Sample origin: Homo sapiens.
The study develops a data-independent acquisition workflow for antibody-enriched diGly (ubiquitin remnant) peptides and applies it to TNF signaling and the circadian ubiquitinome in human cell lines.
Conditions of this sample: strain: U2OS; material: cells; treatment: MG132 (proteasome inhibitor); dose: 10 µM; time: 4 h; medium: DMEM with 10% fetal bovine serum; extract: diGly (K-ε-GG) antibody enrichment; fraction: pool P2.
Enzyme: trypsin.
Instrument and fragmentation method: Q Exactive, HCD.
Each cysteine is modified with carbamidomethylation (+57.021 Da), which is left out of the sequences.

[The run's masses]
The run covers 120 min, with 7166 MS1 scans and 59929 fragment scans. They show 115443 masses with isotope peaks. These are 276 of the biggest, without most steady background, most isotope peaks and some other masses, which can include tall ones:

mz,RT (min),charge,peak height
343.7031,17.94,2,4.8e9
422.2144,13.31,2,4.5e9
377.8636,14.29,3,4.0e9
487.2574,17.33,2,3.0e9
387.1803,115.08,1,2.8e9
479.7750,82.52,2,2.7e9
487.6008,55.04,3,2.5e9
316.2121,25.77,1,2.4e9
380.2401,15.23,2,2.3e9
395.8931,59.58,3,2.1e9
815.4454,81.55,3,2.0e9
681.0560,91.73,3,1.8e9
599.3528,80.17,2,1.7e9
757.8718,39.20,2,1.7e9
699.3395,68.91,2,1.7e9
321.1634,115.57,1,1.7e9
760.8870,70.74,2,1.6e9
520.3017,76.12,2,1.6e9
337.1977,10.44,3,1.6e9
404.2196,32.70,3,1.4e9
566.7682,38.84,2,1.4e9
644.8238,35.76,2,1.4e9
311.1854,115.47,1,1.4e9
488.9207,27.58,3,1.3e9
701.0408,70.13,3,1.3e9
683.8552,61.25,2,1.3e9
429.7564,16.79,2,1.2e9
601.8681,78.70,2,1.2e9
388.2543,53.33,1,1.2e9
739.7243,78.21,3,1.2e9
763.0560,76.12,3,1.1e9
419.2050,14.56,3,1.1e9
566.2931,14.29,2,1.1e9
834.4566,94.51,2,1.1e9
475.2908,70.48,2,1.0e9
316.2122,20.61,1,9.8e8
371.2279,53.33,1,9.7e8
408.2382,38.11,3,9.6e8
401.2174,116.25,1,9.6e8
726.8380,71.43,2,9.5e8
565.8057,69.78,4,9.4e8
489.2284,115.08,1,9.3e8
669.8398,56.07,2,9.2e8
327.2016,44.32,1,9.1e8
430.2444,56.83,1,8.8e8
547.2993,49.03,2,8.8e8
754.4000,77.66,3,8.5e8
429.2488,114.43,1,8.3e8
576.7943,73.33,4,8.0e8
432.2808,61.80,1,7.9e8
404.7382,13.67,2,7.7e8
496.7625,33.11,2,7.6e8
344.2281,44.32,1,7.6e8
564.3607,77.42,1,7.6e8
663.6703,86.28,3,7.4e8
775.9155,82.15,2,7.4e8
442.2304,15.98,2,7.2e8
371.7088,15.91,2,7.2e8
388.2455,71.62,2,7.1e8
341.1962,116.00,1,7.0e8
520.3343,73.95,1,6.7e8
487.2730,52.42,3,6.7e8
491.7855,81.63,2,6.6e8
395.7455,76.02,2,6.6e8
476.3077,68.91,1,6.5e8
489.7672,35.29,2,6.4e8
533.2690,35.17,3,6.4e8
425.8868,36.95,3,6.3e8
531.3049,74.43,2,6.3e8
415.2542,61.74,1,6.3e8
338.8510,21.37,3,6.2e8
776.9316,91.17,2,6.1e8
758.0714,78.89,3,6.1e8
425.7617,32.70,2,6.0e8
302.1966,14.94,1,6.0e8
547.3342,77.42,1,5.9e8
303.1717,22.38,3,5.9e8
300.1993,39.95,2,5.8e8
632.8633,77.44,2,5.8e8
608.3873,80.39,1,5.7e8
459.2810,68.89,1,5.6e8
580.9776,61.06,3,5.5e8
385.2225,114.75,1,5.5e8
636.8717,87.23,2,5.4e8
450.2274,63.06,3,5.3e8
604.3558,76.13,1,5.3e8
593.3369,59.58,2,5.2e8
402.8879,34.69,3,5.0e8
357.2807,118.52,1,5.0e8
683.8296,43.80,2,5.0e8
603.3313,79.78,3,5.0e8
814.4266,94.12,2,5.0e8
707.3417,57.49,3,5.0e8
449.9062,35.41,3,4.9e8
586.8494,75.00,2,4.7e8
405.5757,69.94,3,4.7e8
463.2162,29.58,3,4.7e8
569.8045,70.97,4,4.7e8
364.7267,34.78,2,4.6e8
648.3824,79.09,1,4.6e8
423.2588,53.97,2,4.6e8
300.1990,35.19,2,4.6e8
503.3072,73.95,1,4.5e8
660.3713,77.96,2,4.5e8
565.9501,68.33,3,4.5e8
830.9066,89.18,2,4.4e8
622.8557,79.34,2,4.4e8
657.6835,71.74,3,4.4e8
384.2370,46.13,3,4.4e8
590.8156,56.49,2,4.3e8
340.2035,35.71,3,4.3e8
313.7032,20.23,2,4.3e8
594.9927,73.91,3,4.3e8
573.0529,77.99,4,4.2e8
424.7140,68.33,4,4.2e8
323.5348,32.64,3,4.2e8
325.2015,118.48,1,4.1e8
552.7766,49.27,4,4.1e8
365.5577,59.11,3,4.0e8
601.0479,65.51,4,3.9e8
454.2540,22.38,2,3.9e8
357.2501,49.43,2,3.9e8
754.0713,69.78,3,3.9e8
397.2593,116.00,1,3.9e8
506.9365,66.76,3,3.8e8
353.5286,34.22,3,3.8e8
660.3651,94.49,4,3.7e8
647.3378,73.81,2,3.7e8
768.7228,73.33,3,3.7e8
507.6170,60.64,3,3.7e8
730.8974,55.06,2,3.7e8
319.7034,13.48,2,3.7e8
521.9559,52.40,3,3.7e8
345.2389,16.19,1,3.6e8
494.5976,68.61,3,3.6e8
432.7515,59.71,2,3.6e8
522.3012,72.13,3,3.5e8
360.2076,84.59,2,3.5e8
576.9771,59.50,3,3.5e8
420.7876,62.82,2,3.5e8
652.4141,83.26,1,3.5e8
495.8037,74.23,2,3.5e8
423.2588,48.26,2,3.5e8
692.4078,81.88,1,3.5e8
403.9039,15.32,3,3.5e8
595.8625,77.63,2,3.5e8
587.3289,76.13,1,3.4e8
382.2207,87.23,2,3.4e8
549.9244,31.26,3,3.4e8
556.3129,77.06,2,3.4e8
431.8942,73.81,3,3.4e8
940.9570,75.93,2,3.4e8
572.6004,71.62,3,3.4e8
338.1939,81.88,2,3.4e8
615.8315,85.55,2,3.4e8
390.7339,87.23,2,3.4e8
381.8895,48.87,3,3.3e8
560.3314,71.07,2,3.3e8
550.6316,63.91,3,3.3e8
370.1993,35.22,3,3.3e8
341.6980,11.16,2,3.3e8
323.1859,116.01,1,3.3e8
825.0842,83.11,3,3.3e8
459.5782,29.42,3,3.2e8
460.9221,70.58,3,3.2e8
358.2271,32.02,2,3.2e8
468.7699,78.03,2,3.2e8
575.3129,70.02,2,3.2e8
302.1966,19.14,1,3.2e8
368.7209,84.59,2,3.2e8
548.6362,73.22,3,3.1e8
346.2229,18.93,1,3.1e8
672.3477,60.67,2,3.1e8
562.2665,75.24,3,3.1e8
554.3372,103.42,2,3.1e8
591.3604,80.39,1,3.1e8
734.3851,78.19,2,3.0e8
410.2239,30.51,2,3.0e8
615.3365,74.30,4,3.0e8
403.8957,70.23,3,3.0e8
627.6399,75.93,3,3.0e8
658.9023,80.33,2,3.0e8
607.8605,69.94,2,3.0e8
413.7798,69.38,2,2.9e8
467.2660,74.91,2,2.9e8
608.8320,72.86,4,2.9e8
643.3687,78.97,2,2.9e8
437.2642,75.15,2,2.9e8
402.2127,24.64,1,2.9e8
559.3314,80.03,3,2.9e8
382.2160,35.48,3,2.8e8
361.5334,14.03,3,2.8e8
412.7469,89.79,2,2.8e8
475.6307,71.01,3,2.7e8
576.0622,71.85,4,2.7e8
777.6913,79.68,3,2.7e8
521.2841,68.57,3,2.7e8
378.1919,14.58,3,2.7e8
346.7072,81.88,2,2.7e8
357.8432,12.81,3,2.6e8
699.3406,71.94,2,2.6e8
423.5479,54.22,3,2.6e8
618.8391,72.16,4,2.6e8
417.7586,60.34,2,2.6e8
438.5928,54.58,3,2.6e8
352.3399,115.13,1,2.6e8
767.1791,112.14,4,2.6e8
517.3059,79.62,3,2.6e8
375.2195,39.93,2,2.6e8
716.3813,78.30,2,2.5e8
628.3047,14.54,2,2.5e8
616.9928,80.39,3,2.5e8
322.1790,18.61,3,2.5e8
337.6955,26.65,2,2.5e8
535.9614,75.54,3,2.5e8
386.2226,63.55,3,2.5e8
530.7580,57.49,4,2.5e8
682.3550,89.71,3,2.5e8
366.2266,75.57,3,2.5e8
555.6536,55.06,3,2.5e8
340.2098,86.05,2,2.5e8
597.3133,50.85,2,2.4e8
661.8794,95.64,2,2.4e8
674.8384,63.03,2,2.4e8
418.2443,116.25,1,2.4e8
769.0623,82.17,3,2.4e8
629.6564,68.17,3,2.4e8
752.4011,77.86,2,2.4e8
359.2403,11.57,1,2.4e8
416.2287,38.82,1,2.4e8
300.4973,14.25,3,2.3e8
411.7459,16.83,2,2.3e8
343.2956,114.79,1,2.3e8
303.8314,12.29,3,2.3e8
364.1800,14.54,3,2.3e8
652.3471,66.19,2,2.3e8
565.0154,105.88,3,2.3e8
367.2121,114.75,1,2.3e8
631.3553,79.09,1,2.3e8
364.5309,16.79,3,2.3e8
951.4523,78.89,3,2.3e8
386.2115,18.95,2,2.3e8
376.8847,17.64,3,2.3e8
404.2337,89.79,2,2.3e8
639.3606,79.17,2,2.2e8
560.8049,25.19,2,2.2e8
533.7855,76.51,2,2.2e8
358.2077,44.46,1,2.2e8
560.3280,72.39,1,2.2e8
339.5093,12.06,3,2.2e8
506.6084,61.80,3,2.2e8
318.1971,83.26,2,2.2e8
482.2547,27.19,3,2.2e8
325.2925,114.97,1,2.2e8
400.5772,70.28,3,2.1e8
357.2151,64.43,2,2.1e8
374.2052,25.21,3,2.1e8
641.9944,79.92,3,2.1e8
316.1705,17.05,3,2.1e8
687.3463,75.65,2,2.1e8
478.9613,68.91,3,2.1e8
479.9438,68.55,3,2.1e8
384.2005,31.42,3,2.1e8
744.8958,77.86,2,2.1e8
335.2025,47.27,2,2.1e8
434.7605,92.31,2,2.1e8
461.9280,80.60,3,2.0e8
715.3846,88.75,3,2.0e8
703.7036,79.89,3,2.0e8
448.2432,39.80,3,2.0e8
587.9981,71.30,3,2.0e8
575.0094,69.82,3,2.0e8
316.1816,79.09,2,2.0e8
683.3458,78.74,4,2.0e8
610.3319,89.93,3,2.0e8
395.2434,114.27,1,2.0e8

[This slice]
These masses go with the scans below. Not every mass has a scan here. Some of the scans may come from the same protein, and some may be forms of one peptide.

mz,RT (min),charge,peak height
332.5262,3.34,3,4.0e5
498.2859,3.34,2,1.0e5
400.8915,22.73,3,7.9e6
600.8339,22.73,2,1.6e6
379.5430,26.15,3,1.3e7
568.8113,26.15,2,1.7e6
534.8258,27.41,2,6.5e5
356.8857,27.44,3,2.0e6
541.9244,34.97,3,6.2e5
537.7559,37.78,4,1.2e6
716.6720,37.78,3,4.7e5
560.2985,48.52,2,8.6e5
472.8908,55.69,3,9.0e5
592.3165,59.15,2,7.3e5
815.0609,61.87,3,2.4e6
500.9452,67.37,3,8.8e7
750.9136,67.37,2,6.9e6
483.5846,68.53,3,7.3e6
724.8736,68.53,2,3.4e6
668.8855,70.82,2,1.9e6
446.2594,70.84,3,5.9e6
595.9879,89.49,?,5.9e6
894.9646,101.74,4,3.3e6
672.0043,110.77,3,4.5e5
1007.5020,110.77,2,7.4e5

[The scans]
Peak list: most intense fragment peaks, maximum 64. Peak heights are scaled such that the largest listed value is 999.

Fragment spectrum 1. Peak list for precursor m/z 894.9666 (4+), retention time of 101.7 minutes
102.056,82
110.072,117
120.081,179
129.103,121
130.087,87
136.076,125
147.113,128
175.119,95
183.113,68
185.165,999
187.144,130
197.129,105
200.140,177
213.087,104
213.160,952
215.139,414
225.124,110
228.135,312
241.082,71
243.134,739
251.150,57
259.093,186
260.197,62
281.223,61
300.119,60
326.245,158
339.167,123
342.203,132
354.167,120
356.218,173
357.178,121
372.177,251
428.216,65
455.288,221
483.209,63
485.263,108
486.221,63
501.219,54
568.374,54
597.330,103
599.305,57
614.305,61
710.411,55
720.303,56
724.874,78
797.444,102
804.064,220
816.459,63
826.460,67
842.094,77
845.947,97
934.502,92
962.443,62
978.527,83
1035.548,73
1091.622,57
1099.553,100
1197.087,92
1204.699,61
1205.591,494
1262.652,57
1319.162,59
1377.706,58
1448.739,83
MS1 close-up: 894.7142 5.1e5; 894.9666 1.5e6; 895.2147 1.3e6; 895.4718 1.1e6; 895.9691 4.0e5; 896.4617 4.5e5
Fragment assignments: y1 +K (147.113), y2 +L (260.197), y5 +SSY (597.330), y6 +L (710.411), y7 +S (797.444), y8 +H (934.502), y9 +T (1035.548), y12 +NDL (1377.706), y13 +A (1448.739), y13^2 (724.874), y14^2 +K(gg) (845.947), y18^2 (1099.553), y20^2 +PD (1205.591), y20^3 (804.064), y22^2 +NL (1319.162), b2 +LV (213.160), b3 +I (326.245), b4 +E (455.288), b5 +L (568.374), b7 +EE (826.460), y1-H2O (129.103), y1-NH3 (130.087), y20-NH3^2 (1197.087), a2 (185.165), int(LT-CO) (187.144), int(LT-H2O) (197.129), int(LN-CO) (200.140), int(PD) (213.087), int(LT) (215.139), int(IE-H2O) (225.124), int(LN) (228.135), int(EE-H2O) (241.082), int(IE) (243.134), int(EE) (259.093), int(PDS) (300.119), int(ELN-H2O) (339.167), int(VIE) (342.203), int(ELE-H2O) (354.167), int(IEL) (356.218), int(ELN) (357.178), int(ELE) (372.177), int(IELE) (485.263), int(EELN) (486.221), int(ELEE) (501.219), int(PDSCFL) (720.303), E immonium (102.056), H immonium (110.072), F immonium (120.081), Y immonium (136.076)
Rank 1: LVIELEELNLPDSCFLK(gg)ANDLTHSLSSYLK at M+1
ID confidence: secure, 99%
Protein: Protein CMSS1 (CMSS1, Q9BQ75)

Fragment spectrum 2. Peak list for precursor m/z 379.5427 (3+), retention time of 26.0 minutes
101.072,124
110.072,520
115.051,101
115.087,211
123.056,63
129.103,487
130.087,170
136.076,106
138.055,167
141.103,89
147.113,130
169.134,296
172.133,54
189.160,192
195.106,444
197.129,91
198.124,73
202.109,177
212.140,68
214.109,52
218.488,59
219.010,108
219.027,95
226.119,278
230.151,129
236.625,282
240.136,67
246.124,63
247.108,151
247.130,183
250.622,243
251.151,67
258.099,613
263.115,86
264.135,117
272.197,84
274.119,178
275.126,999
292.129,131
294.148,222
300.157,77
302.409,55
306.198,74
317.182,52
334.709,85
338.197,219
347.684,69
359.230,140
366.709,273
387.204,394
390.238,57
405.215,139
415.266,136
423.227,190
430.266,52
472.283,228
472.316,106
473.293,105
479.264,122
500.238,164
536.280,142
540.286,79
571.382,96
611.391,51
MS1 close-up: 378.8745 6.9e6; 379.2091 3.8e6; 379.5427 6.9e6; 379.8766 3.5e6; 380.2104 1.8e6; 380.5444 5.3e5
Fragment assignments: y1 +K (147.113), y2 +M(ox) (294.148), y5^2 +PVK(gg) (366.709), b2 +QY (292.129), b3 +I (405.215), y1-H2O (129.103), y1-NH3 (130.087), y2-CH4SO (230.151), y5-CH4SO^2 (334.709), b2-H2O (274.119), b3-H2O (387.204), a1 (101.072), a2 (264.135), Y immonium (136.076)
Rank 1: QYIPVK(gg)M(ox)K
ID confidence: secure, 99%
Protein: GPI-anchor transamidase component PIGU (PIGU, Q9H490)

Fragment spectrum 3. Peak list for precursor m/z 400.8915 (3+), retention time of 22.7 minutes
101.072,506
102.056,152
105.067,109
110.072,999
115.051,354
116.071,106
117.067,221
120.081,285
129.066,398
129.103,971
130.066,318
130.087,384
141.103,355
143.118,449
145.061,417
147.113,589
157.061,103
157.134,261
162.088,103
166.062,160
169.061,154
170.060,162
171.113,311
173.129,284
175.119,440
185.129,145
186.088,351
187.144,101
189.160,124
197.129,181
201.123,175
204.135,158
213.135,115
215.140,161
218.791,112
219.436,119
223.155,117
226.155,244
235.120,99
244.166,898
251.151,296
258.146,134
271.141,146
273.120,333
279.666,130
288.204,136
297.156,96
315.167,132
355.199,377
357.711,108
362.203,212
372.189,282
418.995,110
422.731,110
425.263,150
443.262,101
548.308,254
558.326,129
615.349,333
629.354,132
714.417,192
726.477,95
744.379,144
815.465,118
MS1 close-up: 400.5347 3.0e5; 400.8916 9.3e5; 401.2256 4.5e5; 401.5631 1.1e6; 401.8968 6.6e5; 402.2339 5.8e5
Fragment assignments: y1 +K (147.113), y2 +P (244.166), y4 +K(gg)E (615.349), y5 +V (714.417), y5^2 (357.711), y6 +T (815.465), b2 +SG (145.061), b3 +Q (273.120), y1-H2O (129.103), y1-NH3 (130.087), y2-H2O (226.155), y3-H2O (355.199), y9-H2O^2 (548.308), a2 (117.067), int(TVK(gg)) (443.262), Q immonium (101.072), E immonium (102.056)
Rank 1: SGQLTVK(gg)EPK
ID confidence: secure, 99%
Protein: Protocadherin-23 (DCHS2, Q6V1P9)

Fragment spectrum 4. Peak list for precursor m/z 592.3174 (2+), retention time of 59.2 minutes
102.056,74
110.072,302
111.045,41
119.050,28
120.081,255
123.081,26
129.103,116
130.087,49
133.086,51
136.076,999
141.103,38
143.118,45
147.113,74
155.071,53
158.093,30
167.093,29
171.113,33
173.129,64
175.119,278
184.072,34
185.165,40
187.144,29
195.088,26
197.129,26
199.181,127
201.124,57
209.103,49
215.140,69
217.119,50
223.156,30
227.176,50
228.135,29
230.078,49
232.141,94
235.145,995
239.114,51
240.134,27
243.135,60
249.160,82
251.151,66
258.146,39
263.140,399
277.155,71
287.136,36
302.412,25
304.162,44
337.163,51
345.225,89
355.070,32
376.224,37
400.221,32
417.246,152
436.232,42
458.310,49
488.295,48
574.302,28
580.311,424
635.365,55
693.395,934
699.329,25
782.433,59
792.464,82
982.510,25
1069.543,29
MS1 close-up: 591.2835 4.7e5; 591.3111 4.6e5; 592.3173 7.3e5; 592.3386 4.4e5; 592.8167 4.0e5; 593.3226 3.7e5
Fragment assignments: -
Rank 1: no confident match

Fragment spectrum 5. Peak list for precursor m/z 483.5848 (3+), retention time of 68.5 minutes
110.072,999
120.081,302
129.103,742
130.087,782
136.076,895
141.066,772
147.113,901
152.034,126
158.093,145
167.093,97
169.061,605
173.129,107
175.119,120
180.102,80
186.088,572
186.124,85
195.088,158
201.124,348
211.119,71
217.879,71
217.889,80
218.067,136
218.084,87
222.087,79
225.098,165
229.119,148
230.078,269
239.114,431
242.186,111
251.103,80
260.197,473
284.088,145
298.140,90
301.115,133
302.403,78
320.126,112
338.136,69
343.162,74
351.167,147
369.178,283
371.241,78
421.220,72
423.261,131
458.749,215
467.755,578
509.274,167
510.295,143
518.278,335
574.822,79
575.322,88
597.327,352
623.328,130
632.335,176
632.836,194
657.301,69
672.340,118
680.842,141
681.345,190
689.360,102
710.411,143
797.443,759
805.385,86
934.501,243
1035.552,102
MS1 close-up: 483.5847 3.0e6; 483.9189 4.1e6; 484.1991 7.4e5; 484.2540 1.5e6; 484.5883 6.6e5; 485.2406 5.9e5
Fragment assignments: y1 +K (147.113), y2 +L (260.197), y3 +Y (423.261), y4 +S (510.295), y5 +S (597.327), y6 +L (710.411), y7 +S (797.443), y8 +H (934.501), y8^2 (467.755), y9 +T (1035.552), y9^2 (518.278), y10^2 +L (574.822), y11^2 +D (632.335), y12^2 +N (689.360), b2 +AN (186.088), b3 +D (301.115), y1-H2O (129.103), y1-NH3 (130.087), y2-H2O (242.186), y8-H2O^2 (458.749), y9-H2O^2 (509.274), y11-H2O^2 (623.328), y12-NH3^2 (680.842), b2-NH3 (169.061), b3-NH3 (284.088), a2 (158.093), int(SL-CO) (173.129), int(SL) (201.124), int(TH-CO) (211.119), int(HS) (225.098), int(DL) (229.119), int(ND) (230.078), int(TH) (239.114), int(SY) (251.103), int(SSY-H2O) (320.126), int(SSY) (338.136), int(NDL) (343.162), H immonium (110.072), Y immonium (136.076), y10^2 13C (575.322), y11^2 13C (632.836), y12-NH3^2 13C (681.345)
Rank 1: ANDLTHSLSSYLK
ID confidence: secure, 99%
Protein: Protein CMSS1 (CMSS1, Q9BQ75)

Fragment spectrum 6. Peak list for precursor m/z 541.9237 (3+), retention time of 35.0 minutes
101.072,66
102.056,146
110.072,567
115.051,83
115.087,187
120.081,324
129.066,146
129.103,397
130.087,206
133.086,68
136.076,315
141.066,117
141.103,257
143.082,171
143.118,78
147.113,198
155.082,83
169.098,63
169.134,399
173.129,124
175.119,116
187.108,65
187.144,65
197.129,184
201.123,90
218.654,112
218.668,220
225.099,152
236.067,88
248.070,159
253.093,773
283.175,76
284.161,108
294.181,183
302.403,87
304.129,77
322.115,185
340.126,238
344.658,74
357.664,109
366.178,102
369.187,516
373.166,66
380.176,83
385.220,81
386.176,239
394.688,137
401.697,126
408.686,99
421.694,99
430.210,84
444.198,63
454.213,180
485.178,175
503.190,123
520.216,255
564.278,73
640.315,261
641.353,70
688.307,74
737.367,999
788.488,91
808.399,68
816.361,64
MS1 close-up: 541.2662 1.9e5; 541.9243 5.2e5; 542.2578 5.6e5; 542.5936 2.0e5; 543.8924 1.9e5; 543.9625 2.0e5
Fragment assignments: y1 +K (147.113), y2 +F (294.181), y3 +C (454.213), y5 +VS (640.315), y6 +P (737.367), y6^2 (369.187), y7 +A (808.399), b2 +DH (253.093), b3 +S (340.126), b4 +Y (503.190), b5^2 +K(gg) (373.166), b6 +A (816.361), b6^2 (408.686), y1-H2O (129.103), y1-NH3 (130.087), b3-H2O (322.115), b4-H2O (485.178), a2 (225.099), int(AA-CO) (115.087), int(AP-CO) (141.103), int(AA) (143.082), int(AP) (169.098), int(PV-CO) (169.134), int(VS) (187.108), int(PV) (197.129), int(SC) (248.070), int(PVS) (284.161), int(K(gg)AA) (385.220), int(SYK(gg)A) (564.278), H immonium (110.072), F immonium (120.081), Y immonium (136.076)
Rank 1: DHSYK(gg)AAPVSCFK
ID confidence: secure, 99%
Protein: Lethal(3)malignant brain tumor-like protein 2 (L3MBTL2, Q969R5)

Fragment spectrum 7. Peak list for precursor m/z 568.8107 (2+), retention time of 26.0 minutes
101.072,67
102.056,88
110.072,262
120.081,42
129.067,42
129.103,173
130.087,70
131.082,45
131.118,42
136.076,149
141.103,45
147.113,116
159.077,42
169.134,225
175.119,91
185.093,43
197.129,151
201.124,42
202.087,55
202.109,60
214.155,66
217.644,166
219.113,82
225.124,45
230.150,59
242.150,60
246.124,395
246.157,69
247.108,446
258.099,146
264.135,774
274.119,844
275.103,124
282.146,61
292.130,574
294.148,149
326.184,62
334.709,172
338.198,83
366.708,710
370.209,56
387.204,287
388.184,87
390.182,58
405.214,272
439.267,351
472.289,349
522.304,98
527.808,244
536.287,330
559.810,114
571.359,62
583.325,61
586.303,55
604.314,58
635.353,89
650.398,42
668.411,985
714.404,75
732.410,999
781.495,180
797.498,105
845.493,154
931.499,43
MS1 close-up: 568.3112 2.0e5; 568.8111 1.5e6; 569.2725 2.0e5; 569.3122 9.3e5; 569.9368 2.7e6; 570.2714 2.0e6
The same neutral mass as scan 2, at another charge and at about the same time. Recurring here: scan 2's b2, b3, y1, y2 and y5^2.
Fragment assignments: y1 +K (147.113), y2 +M(ox) (294.148), y3 +K(gg) (536.287), y4 +V (635.353), y5 +P (732.410), y5^2 (366.708), y6 +I (845.493), b2 +QY (292.130), b3 +I (405.214), y1-H2O (129.103), y1-NH3 (130.087), y2-CH4SO (230.150), y3-CH4SO (472.289), y4-CH4SO (571.359), y5-CH4SO (668.411), y5-CH4SO^2 (334.709), y6-CH4SO (781.495), b2-H2O (274.119), b2-NH3 (275.103), b3-H2O (387.204), b3-NH3 (388.184), b5-H2O (583.325), a1 (101.072), a2 (264.135), parent-H2O^2 (559.810), int(PV-CO) (169.134), int(PV) (197.129), int(K(gg)M(ox)) (390.182), int(PVK(gg)) (439.267), int(PVK(gg)M(ox)) (586.303), Y immonium (136.076)
Rank 1: QYIPVK(gg)M(ox)K
ID confidence: secure, 99%
Protein: GPI-anchor transamidase component PIGU (PIGU, Q9H490)

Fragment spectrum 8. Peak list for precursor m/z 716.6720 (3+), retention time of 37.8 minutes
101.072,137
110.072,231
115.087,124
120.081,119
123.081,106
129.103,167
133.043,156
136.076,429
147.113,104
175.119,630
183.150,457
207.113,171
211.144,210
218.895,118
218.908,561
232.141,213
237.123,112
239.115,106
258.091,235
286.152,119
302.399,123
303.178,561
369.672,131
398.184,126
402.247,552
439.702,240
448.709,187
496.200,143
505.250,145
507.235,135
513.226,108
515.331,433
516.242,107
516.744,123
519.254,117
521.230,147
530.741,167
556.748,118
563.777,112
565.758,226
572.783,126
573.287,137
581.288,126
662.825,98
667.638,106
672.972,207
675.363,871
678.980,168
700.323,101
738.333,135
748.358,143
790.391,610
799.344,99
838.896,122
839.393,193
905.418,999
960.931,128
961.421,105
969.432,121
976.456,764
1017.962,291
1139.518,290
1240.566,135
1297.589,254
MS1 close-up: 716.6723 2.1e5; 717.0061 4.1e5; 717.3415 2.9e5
Fragment assignments: y1 +R (175.119), y2 +Q (303.178), y3 +V (402.247), y4 +L (515.331), y5 +C (675.363), y6 +D (790.391), y7 +D (905.418), y8 +A (976.456), y9 +Y (1139.518), y10 +T (1240.566), y11 +G (1297.589), y13^2 +HK(gg) (838.896), y15^2 +CT (969.432), y16^2 +P (1017.962), y16^3 (678.980), b2 +LP (211.144), b8^2 (505.250), y2-NH3 (286.152), y15-NH3^2 (960.931), a2 (183.150), int(TH) (239.115), int(PC) (258.091), int(PCTH) (496.200), int(PCTHK(gg)) (738.333), Q immonium (101.072), H immonium (110.072), C(cam) immonium (133.043), Y immonium (136.076), y13^2 13C (839.393)
Rank 1: LPCTHK(gg)GTYADDCLVQR
ID confidence: secure, 99%
Protein: rRNA-processing protein FCF1 homolog (FCF1, Q9Y324)

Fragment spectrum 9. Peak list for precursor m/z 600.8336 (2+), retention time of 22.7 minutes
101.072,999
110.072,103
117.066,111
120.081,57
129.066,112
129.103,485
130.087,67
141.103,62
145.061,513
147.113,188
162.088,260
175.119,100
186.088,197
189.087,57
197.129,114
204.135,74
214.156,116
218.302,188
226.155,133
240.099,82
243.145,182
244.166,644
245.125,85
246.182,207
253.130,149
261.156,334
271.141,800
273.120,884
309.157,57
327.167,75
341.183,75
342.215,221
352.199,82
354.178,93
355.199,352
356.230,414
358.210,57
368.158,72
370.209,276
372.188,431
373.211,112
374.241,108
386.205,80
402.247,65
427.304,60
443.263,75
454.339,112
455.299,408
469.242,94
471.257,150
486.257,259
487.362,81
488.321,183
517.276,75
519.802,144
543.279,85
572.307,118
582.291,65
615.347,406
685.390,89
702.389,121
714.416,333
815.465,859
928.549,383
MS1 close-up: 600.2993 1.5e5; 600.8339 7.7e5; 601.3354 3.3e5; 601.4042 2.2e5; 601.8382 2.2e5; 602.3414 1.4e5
Same neutral mass as scan 3, at another charge and at about the same time. The peaks in common include scan 3's b2, b3, y1, y2, y4, y5 and y6.
Fragment assignments: y1 +K (147.113), y2 +P (244.166), y3 +E (373.211), y4 +K(gg) (615.347), y5 +V (714.416), y6 +T (815.465), y7 +L (928.549), b2 +SG (145.061), b3 +Q (273.120), b4 +L (386.205), y1-H2O (129.103), y1-NH3 (130.087), y2-H2O (226.155), y3-H2O (355.199), y8-H2O^2 (519.802), b5-H2O (469.242), a2 (117.066), a3 (245.125), a4 (358.210), int(TVK(gg)) (443.263), int(VK(gg)E) (471.257), int(TVK(gg)E) (572.307), Q immonium (101.072)
Rank 1: SGQLTVK(gg)EPK
ID confidence: secure, 99%
Protein: Protocadherin-23 (DCHS2, Q6V1P9)

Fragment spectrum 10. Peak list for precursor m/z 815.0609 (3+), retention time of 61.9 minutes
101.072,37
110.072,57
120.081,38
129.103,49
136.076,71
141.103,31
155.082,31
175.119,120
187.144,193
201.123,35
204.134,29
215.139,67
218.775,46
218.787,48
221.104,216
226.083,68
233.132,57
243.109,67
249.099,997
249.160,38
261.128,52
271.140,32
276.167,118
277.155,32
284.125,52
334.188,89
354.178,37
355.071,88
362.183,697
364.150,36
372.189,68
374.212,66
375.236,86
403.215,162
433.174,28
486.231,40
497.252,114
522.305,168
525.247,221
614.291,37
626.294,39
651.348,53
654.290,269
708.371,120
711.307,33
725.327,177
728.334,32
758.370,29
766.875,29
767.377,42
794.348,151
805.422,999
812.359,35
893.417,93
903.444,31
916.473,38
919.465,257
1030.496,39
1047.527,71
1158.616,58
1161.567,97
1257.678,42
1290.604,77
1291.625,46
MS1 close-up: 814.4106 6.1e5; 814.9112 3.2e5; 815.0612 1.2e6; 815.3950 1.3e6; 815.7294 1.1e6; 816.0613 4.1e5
Fragment assignments: y1 +R (175.119), y2 +T (276.167), y3 +V (375.236), y4 +F (522.305), y5 +E (651.348), y6 +G (708.371), y7 +P (805.422), y7^2 (403.215), y8 +N (919.465), y9 +Q (1047.527), y10 +N (1161.567), y11 +E (1290.604), y12^2 +K(gg) (766.875), b2 +(pyro)-QH (249.099), b3 +L (362.183), b4 +Y (525.247), b5 +E (654.290), b6 +A (725.327), b7 +S (812.359), y9-NH3 (1030.496), y12-NH3^2 (758.370), b7-H2O (794.348), b8-H2O (893.417), a2 (221.104), a3 (334.188), a4 (497.252), a5 (626.294), int(PG) (155.082), int(VT) (201.123), int(NQ) (243.109), int(LY-CO) (249.160), int(LY) (277.155), int(PGE) (284.125), int(K(gg)E-H2O) (354.178), int(YEA) (364.150), int(K(gg)E) (372.189), int(K(gg)EN) (486.231), int(K(gg)ENQ) (614.291), Q immonium (101.072), H immonium (110.072), F immonium (120.081), Y immonium (136.076), y12^2 13C (767.377)
Rank 1: (pyro)-QHLYEASVK(gg)ENQNPGEFVTR
ID confidence: secure, 99%
Protein: Protocadherin-23 (DCHS2, Q6V1P9)

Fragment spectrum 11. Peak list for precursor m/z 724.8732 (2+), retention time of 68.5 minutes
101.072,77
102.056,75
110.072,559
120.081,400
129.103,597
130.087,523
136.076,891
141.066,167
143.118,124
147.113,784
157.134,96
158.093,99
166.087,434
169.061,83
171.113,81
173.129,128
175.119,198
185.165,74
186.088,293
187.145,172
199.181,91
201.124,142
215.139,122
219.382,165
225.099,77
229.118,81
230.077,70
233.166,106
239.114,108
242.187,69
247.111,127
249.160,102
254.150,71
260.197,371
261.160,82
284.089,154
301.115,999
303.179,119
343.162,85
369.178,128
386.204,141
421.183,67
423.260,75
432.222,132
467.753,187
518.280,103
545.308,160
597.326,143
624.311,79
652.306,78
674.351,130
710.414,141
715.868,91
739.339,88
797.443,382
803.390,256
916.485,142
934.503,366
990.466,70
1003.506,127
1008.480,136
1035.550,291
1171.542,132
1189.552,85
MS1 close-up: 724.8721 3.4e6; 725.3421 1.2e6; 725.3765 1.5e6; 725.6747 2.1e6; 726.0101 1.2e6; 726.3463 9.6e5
The same neutral mass as scan 5, at another charge and at about the same time. Shared peaks include scan 5's y3, y5, y6, y7, y8, y8^2, y9 and y9^2.
Fragment assignments: y1 +K (147.113), y2 +L (260.197), y3 +Y (423.260), y5 +SS (597.326), y6 +L (710.414), y7 +S (797.443), y8 +H (934.503), y8^2 (467.753), y9 +T (1035.550), y9^2 (518.280), b2 +AN (186.088), b3 +D (301.115), b6 +LTH (652.306), b7 +S (739.339), b11 (1189.552), y1-H2O (129.103), y1-NH3 (130.087), y2-H2O (242.187), y8-H2O (916.485), b2-NH3 (169.061), b3-NH3 (284.089), b10-H2O (1008.480), b11-H2O (1171.542), a2 (158.093), a6 (624.311), parent-H2O^2 (715.868), int(SL-CO) (173.129), int(LT-CO) (187.145), int(SL) (201.124), int(LT) (215.139), int(HS) (225.099), int(DL) (229.118), int(ND) (230.077), int(TH) (239.114), int(NDL) (343.162), H immonium (110.072), Y immonium (136.076)
Rank 1: ANDLTHSLSSYLK
ID confidence: secure, 99%
Protein: Protein CMSS1 (CMSS1, Q9BQ75)

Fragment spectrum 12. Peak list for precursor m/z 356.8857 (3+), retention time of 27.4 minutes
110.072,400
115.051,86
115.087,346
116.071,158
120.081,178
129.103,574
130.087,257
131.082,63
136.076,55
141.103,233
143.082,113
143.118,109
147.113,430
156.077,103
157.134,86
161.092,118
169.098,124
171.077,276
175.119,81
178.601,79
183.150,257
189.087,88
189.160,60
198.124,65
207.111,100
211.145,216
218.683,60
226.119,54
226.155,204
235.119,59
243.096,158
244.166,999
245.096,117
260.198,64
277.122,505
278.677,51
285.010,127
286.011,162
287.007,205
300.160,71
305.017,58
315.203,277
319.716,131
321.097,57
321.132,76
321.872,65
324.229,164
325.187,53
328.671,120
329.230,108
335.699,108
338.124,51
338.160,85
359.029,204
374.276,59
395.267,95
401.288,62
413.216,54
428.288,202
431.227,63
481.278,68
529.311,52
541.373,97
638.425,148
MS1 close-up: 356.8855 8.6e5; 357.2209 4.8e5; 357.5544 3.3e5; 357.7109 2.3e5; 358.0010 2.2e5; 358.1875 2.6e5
Fragment assignments: y1 +K (147.113), y2 +P (244.166), y3 +A (315.203), y4 +L (428.288), y5 +L (541.373), y6 +P (638.425), y6^2 (319.716), b2 +ST (189.087), b3 +K(gg) (431.227), y1-H2O (129.103), y1-NH3 (130.087), y2-H2O (226.155), b2-H2O (171.077), b3-H2O (413.216), b3-H2O^2 (207.111), a2 (161.092), int(PLL) (324.229), int(PLLA) (395.267)
Rank 1: STK(gg)PLLAPK
ID confidence: secure, 99%
Protein: Docking protein 1 (DOK1, Q99704)

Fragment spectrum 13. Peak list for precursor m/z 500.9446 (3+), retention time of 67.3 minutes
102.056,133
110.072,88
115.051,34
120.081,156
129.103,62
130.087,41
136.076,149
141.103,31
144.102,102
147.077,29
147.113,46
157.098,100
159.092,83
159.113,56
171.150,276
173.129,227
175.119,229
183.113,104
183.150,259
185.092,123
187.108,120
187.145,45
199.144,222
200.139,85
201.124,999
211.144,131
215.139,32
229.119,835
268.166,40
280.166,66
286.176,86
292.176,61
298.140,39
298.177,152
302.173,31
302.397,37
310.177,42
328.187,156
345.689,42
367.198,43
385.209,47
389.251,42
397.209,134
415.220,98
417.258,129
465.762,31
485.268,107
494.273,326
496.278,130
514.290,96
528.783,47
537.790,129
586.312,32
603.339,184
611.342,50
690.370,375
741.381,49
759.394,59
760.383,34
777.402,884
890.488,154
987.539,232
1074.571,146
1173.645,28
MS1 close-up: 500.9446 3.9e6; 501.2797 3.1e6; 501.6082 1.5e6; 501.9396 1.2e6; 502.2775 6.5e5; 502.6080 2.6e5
Fragment assignments: y1 +R (175.119), y2 +K(gg) (417.258), y3 +W (603.339), y3^2 (302.173), y4 +S (690.370), y4^2 (345.689), y5 +S (777.402), y6 +L (890.488), y7 +P (987.539), y7^2 (494.273), y8 +S (1074.571), y8^2 (537.790), y9 +V (1173.645), b2 +VE (229.119), b3 +V (328.187), b5 +VS (514.290), b6 +P (611.342), y3-NH3 (586.312), y5-H2O (759.394), y5-NH3 (760.383), y7-H2O^2 (485.268), y8-H2O^2 (528.783), b3-H2O (310.177), b5-H2O (496.278), a2 (201.124), int(SP-CO) (157.098), int(VS-CO) (159.113), int(VV-CO) (171.150), int(PL-CO) (183.150), int(SP) (185.092), int(VS) (187.108), int(VV) (199.144), int(PL) (211.144), int(VVS-H2O) (268.166), int(SPL-H2O) (280.166), int(VVS) (286.176), int(SPL) (298.177), int(SPLS) (385.209), int(EVVS) (415.220), E immonium (102.056), W immonium (159.092)
Rank 1: VEVVSPLSSWK(gg)R
ID confidence: secure, 99%
Protein: GPI-anchor transamidase component PIGU (PIGU, Q9H490)

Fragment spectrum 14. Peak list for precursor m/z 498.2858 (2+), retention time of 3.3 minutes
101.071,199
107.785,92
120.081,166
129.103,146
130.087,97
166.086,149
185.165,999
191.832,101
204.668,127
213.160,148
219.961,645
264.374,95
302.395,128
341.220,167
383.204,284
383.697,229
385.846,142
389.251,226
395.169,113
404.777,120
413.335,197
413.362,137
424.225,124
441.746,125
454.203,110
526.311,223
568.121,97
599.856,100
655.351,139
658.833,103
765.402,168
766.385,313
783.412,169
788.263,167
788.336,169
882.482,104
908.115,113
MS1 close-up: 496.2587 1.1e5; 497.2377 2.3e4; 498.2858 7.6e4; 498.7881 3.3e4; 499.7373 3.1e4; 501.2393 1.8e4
Fragment assignments: y2 +K(gg)K (389.251), y3 +H (526.311), y4 +E (655.351), y5 +Q (783.412), y6 +V (882.482), y6^2 (441.746), b2 +LV (213.160), b3 +Q (341.220), y1-H2O (129.103), y1-NH3 (130.087), y5-H2O (765.402), y5-NH3 (766.385), y5-H2O^2 (383.204), y5-NH3^2 (383.697), a2 (185.165), int(QEH) (395.169), Q immonium (101.071)
Rank 1: LVQEHK(gg)K
ID confidence: secure, 99%
Protein: Mitogen-activated protein kinase kinase kinase 7 (MAP3K7, O43318)

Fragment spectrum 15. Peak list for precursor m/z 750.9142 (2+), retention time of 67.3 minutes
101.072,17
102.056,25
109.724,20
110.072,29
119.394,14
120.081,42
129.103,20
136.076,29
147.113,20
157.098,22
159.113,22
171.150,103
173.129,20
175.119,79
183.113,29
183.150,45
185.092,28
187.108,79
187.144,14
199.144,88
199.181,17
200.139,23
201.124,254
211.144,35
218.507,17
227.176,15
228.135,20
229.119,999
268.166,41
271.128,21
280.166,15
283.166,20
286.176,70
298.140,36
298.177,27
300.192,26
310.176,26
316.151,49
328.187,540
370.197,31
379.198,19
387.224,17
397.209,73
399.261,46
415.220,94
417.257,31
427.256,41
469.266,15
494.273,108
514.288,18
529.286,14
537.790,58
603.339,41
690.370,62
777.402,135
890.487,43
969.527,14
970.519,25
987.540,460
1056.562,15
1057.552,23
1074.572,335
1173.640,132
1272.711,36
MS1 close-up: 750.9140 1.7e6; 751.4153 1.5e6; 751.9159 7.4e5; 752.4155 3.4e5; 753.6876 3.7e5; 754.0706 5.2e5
Same neutral mass as scan 13, at another charge and at about the same time. The peaks in common include that scan's y4, y5, y6, y7, y7^2, y8, y8^2 and y9.
Fragment assignments: y1 +R (175.119), y2 +K(gg) (417.257), y3 +W (603.339), y4 +S (690.370), y5 +S (777.402), y6 +L (890.487), y7 +P (987.540), y7^2 (494.273), y8 +S (1074.572), y8^2 (537.790), y9 +V (1173.640), y10 +V (1272.711), b2 +VE (229.119), b3 +V (328.187), b4 +V (427.256), b5 +S (514.288), y7-H2O (969.527), y7-NH3 (970.519), y8-H2O (1056.562), y8-NH3 (1057.552), b3-H2O (310.176), a2 (201.124), a3 (300.192), a4 (399.261), int(SP-CO) (157.098), int(VS-CO) (159.113), int(VV-CO) (171.150), int(PL-CO) (183.150), int(SP) (185.092), int(VS) (187.108), int(VV) (199.144), int(PL) (211.144), int(VVS-H2O) (268.166), int(SPL-H2O) (280.166), int(VVS) (286.176), int(SPL) (298.177), int(EVVS) (415.220), E immonium (102.056)
Rank 1: VEVVSPLSSWK(gg)R
ID confidence: secure, 99%
Protein: GPI-anchor transamidase component PIGU (PIGU, Q9H490)

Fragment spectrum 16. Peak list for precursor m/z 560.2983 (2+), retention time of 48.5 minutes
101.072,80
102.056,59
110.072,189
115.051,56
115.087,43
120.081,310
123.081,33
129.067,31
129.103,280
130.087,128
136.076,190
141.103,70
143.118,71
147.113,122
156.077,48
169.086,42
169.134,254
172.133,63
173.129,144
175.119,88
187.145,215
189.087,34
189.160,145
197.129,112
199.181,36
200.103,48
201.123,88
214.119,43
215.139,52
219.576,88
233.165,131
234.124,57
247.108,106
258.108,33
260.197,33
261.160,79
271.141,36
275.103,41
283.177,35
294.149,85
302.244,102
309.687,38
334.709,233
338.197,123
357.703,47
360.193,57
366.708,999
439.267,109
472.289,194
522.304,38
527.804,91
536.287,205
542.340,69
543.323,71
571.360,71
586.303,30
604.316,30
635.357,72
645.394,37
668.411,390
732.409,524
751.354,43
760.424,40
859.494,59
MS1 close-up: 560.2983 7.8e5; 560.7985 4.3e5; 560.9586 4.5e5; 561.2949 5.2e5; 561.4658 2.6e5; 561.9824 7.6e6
Compared with scan 2, this peptide measures about 17.02 Da lighter. Shared peaks include that scan's y1, y2 and y5^2. Moved by the same mass: that scan's b2 to 275.103.
Fragment assignments: y1 +K (147.113), y2 +M(ox) (294.149), y3 +K(gg) (536.287), y4 +V (635.357), y5 +P (732.409), y5^2 (366.708), b2 +(pyro)-QY (275.103), y1-H2O (129.103), y1-NH3 (130.087), y3-CH4SO (472.289), y4-CH4SO (571.360), y5-CH4SO (668.411), y5-CH4SO^2 (334.709), a2 (247.108), a3 (360.193), int(PVK(gg)) (439.267), int(PVK(gg)M(ox)) (586.303), Q immonium (101.072), Y immonium (136.076)
Rank 1: (pyro)-QYIPVK(gg)M(ox)K
ID confidence: secure, 99%
Protein: GPI-anchor transamidase component PIGU (PIGU, Q9H490)

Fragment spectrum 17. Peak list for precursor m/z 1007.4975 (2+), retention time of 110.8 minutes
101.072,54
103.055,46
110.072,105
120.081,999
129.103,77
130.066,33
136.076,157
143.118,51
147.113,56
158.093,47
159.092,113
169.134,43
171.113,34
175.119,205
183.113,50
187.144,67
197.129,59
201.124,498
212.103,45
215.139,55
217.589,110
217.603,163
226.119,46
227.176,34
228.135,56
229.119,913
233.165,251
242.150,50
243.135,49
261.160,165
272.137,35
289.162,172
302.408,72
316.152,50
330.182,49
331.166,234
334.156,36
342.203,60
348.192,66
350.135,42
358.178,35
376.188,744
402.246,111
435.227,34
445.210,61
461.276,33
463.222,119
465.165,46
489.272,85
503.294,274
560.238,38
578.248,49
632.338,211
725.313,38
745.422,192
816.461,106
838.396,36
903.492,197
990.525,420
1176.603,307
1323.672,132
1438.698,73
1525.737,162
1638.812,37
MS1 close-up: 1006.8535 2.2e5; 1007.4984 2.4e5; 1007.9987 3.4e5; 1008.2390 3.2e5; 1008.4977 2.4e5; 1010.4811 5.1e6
Fragment assignments: y1 +R (175.119), y2 +N (289.162), y3 +I (402.246), y4 +T (503.294), y5 +E (632.338), y6 +L (745.422), y7 +A (816.461), y8 +S (903.492), y9 +S (990.525), y10 +W (1176.603), y11 +F (1323.672), y12 +D (1438.698), y13 +S (1525.737), y14 +I (1638.812), b2 +DL (229.119), b3 +F (376.188), b4 +I (489.272), b7 +SDF (838.396), y1-NH3 (158.093), y2-NH3 (272.137), b3-H2O (358.178), a2 (201.124), a3 (348.192), a4 (461.276), int(TI-CO) (187.144), int(TI-H2O) (197.129), int(TI) (215.139), int(IN) (228.135), int(LF-CO) (233.165), int(LE) (243.135), int(LF) (261.160), int(ISD) (316.152), int(FW) (334.156), int(SDF) (350.135), int(FISD) (463.222), F immonium (120.081), W immonium (159.092)
Rank 1: DLFISDFWSSALETINR
ID confidence: secure, 99%
Protein: SRR1-like protein (SRRD, Q9UH36)

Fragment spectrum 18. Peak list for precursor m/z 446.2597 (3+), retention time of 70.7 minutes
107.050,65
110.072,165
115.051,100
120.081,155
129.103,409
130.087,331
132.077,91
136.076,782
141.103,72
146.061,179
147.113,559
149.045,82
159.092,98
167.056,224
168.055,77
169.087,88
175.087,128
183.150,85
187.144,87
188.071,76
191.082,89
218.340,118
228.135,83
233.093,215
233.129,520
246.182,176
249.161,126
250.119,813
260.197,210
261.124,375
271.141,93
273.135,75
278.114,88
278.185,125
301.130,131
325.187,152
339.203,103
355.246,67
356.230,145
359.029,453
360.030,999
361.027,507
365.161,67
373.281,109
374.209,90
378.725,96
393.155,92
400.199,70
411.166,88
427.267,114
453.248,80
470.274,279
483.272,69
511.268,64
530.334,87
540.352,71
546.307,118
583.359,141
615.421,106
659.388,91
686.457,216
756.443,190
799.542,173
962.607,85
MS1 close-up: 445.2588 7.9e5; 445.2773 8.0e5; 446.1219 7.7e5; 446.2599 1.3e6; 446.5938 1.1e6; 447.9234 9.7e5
Fragment assignments: y1 +K (147.113), y2 +L (260.197), y3 +I (373.281), y3^2 (187.144), y4 +K(gg) (615.421), y5 +A (686.457), y6 +I (799.542), y7 +Y (962.607), y8^2 +P (530.334), b2 +NY (278.114), y1-H2O (129.103), y1-NH3 (130.087), a2 (250.119), int(PYI) (374.209), int(IAK(gg)) (427.267), int(IAK(gg)I) (540.352), Y immonium (136.076)
Rank 1: NYPYIAK(gg)ILK
ID confidence: secure, 99%
Protein: SRR1-like protein (SRRD, Q9UH36)

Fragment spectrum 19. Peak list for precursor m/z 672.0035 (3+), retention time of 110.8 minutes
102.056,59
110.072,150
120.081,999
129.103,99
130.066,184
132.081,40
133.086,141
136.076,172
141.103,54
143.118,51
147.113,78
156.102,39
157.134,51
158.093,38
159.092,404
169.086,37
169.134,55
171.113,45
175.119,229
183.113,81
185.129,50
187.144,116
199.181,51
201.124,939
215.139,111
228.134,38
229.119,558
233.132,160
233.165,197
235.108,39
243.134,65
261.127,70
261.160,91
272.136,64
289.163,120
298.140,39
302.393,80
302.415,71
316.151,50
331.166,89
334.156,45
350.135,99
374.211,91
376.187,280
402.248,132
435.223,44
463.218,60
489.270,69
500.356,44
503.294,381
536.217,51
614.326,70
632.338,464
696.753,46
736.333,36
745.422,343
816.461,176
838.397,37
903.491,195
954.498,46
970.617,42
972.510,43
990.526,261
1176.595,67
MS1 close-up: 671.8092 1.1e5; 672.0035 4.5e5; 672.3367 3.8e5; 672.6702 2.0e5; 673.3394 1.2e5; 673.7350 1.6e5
The same neutral mass as scan 17, at another charge and at about the same time. Shared peaks include that scan's y3, y4, y5, y6, y7, y8, y9 and y10.
Fragment assignments: y1 +R (175.119), y2 +N (289.163), y3 +I (402.248), y4 +T (503.294), y5 +E (632.338), y6 +L (745.422), y7 +A (816.461), y8 +S (903.491), y9 +S (990.526), y10 +W (1176.595), b2 +DL (229.119), b3 +F (376.187), b4 +I (489.270), b7 +SDF (838.397), y1-NH3 (158.093), y2-NH3 (272.136), y5-H2O (614.326), y9-H2O (972.510), a2 (201.124), int(AL-CO) (157.134), int(AL) (185.129), int(TI-CO) (187.144), int(TI) (215.139), int(IN) (228.134), int(LF-CO) (233.165), int(LE) (243.134), int(LF) (261.160), int(ISD-H2O) (298.140), int(ISD) (316.151), int(FW) (334.156), int(SDF) (350.135), int(FISD) (463.218), int(SDFW) (536.217), E immonium (102.056), F immonium (120.081), W immonium (159.092)
Rank 1: DLFISDFWSSALETINR
ID confidence: secure, 99%
Protein: SRR1-like protein (SRRD, Q9UH36)

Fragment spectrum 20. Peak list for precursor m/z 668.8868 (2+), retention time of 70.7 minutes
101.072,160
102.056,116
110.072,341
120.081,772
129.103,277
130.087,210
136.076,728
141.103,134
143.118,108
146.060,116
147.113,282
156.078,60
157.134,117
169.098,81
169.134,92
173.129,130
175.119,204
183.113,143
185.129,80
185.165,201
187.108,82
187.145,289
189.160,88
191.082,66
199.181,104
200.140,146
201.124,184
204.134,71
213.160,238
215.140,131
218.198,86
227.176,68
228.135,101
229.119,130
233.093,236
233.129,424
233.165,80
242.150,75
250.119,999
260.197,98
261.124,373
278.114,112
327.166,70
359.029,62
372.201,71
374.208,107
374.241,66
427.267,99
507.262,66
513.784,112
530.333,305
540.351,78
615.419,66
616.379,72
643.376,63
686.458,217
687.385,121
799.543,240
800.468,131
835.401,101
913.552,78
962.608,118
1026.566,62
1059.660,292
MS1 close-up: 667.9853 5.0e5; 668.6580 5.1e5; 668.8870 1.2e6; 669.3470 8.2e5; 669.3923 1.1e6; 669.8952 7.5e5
Same neutral mass as scan 18, at another charge and at about the same time. Shared peaks include that scan's b2, y1, y2, y4, y5, y6, y7 and y8^2.
Fragment assignments: y1 +K (147.113), y2 +L (260.197), y4 +K(gg)I (615.419), y5 +A (686.458), y6 +I (799.543), y7 +Y (962.608), y8 +P (1059.660), y8^2 (530.333), b2 +NY (278.114), y1-H2O (129.103), y1-NH3 (130.087), a2 (250.119), int(PYI) (374.208), int(IAK(gg)) (427.267), int(IAK(gg)I) (540.351), int(PYIAK(gg)) (687.385), int(PYIAK(gg)I) (800.468), Y immonium (136.076)
Rank 1: NYPYIAK(gg)ILK
ID confidence: secure, 99%
Protein: SRR1-like protein (SRRD, Q9UH36)

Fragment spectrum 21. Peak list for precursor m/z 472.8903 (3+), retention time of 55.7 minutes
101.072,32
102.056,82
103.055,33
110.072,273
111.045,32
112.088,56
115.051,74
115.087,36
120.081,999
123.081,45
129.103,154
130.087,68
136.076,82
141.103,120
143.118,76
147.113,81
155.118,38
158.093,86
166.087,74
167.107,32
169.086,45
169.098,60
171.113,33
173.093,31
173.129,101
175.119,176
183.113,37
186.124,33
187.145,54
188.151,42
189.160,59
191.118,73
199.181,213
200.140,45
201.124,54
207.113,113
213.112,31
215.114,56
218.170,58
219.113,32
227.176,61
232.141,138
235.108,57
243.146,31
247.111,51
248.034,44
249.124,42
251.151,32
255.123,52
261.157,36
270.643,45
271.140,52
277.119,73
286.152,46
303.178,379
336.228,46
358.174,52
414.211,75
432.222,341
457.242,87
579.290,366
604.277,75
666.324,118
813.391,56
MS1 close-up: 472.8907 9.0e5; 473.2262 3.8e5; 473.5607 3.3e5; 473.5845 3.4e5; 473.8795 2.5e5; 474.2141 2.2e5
Fragment assignments: y1 +R (175.119), y2 +G (232.141), y3 +A (303.178), y4 +E (432.222), y5 +F (579.290), y6 +S (666.324), y7 +F (813.391), b2 +DK(gg) (358.174), b3 +V (457.242), b4 +M(ox) (604.277), y1-NH3 (158.093), y2-NH3 (215.114), y3-NH3 (286.152), y4-H2O (414.211), int(FS-CO) (207.113), int(FS) (235.108), int(VM(ox)) (247.111), int(FE-CO) (249.124), int(FE) (277.119), E immonium (102.056), R-NH3 immonium (112.088), F immonium (120.081)
Rank 1: DK(gg)VM(ox)FSFEAGR
ID confidence: secure, 99%
Protein: Docking protein 1 (DOK1, Q99704)

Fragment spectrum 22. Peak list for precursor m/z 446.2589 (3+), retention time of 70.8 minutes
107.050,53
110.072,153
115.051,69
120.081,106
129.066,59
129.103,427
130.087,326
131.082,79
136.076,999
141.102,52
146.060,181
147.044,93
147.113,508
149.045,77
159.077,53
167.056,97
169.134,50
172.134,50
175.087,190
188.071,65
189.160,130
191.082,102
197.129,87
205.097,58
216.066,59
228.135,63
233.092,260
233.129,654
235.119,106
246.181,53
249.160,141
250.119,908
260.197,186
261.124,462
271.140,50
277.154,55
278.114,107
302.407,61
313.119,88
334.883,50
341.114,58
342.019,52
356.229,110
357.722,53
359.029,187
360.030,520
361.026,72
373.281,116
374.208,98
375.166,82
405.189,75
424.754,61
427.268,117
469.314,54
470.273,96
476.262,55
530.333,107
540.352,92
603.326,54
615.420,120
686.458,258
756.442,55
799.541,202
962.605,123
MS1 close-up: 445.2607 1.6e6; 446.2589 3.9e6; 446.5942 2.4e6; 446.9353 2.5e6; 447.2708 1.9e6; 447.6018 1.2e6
Same precursor as scan 18 and at about the same time. Recurring here: that scan's y1, y2, y3, y4, y5, y6, y7 and y8^2.
Fragment assignments: y1 +K (147.113), y2 +L (260.197), y3 +I (373.281), y4 +K(gg) (615.420), y5 +A (686.458), y6 +I (799.541), y7 +Y (962.605), y8^2 +P (530.333), b2 +NY (278.114), b3 +P (375.166), y1-H2O (129.103), y1-NH3 (130.087), a2 (250.119), int(PYI) (374.208), int(IAK(gg)) (427.268), int(K(gg)IL) (469.314), int(IAK(gg)I) (540.352), Y immonium (136.076)
Rank 1: NYPYIAK(gg)ILK
ID confidence: secure, 99%
Protein: SRR1-like protein (SRRD, Q9UH36)

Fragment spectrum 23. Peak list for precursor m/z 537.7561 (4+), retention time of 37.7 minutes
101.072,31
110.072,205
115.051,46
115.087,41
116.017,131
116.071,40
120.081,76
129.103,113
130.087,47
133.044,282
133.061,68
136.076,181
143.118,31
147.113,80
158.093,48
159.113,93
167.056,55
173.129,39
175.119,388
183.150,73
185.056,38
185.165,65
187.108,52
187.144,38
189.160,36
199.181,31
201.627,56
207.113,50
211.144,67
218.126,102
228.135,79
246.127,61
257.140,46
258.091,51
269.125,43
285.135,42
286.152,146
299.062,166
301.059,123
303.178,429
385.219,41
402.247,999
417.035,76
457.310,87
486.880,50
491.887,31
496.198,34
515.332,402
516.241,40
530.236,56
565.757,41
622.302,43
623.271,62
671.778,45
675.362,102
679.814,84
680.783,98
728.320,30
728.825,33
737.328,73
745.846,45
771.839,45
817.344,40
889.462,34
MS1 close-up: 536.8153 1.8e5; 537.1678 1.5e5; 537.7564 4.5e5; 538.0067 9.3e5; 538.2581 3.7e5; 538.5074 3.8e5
The same neutral mass as scan 8, in a different charge state and at about the same time. Shared peaks include that scan's b2, y1, y2, y3, y4 and y5.
Fragment assignments: y1 +R (175.119), y2 +Q (303.178), y3 +V (402.247), y3^2 (201.627), y4 +L (515.332), y5 +C (675.362), b2 +LP (211.144), b10^2 (622.302), b11^2 +D (679.814), b12^2 +D (737.328), b12^3 (491.887), b13^2 +C (817.344), y1-NH3 (158.093), y2-NH3 (286.152), y3-NH3 (385.219), b12-H2O^2 (728.320), a2 (183.150), int(VQ) (228.135), int(PC) (258.091), int(PCTH) (496.198), Q immonium (101.072), H immonium (110.072), C(cam) immonium (133.044), Y immonium (136.076), b12-H2O^2 13C (728.825)
Rank 1: LPCTHK(gg)GTYADDCLVQR
ID confidence: secure, 99%
Protein: rRNA-processing protein FCF1 homolog (FCF1, Q9Y324)

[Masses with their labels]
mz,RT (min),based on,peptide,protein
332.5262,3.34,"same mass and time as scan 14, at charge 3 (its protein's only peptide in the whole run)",LVQEHK(gg)K,MAP3K7 (rests on one peptide)
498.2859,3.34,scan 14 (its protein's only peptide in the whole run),LVQEHK(gg)K,MAP3K7 (rests on one peptide)
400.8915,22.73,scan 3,SGQLTVK(gg)EPK,DCHS2
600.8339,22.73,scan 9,SGQLTVK(gg)EPK,DCHS2
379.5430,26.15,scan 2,QYIPVK(gg)M(ox)K,PIGU
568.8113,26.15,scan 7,QYIPVK(gg)M(ox)K,PIGU
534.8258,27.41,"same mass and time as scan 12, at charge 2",STK(gg)PLLAPK,DOK1
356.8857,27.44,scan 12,STK(gg)PLLAPK,DOK1
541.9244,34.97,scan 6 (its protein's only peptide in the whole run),DHSYK(gg)AAPVSCFK,L3MBTL2 (rests on one peptide)
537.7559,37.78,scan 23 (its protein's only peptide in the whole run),LPCTHK(gg)GTYADDCLVQR,FCF1 (rests on one peptide)
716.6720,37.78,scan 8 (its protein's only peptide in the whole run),LPCTHK(gg)GTYADDCLVQR,FCF1 (rests on one peptide)
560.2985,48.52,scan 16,(pyro)-QYIPVK(gg)M(ox)K,PIGU
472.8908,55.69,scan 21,DK(gg)VM(ox)FSFEAGR,DOK1
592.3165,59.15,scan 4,unknown,-
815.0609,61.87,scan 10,(pyro)-QHLYEASVK(gg)ENQNPGEFVTR,DCHS2
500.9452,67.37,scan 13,VEVVSPLSSWK(gg)R,PIGU
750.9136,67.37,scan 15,VEVVSPLSSWK(gg)R,PIGU
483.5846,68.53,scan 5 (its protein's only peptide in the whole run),ANDLTHSLSSYLK,CMSS1 (rests on one peptide)
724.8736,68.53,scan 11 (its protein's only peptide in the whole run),ANDLTHSLSSYLK,CMSS1 (rests on one peptide)
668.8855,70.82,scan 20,NYPYIAK(gg)ILK,SRRD
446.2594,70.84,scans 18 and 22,NYPYIAK(gg)ILK,SRRD
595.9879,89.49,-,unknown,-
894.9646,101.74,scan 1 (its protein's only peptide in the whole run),LVIELEELNLPDSCFLK(gg)ANDLTHSLSSYLK at M+1,CMSS1 (rests on one peptide)
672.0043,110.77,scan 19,DLFISDFWSSALETINR,SRRD
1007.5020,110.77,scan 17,DLFISDFWSSALETINR,SRRD

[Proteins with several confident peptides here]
- Scans 1, 5 and 11: 2 peptides of Protein CMSS1 (CMSS1, Q9BQ75). These scans cover residues 108-137 of its 279 residues.
- Scans 2, 7, 13, 15 and 16: 2 peptides of GPI-anchor transamidase component PIGU (PIGU, Q9H490). These scans cover residues 32-43 and 211-218 of its 435 residues.
- Scans 3, 9 and 10: 2 peptides of Protocadherin-23 (DCHS2, Q6V1P9). These scans cover residues 1726-1745 and 2192-2201 of its 3371 residues.
- Scans 12 and 21: 2 peptides of Docking protein 1 (DOK1, Q99704). These scans cover residues 212-222 and 416-424 of its 481 residues.
- Scans 17, 18, 19, 20 and 22: 2 peptides of SRR1-like protein (SRRD, Q9UH36). These scans cover residues 72-88 and 264-273 of its 339 residues.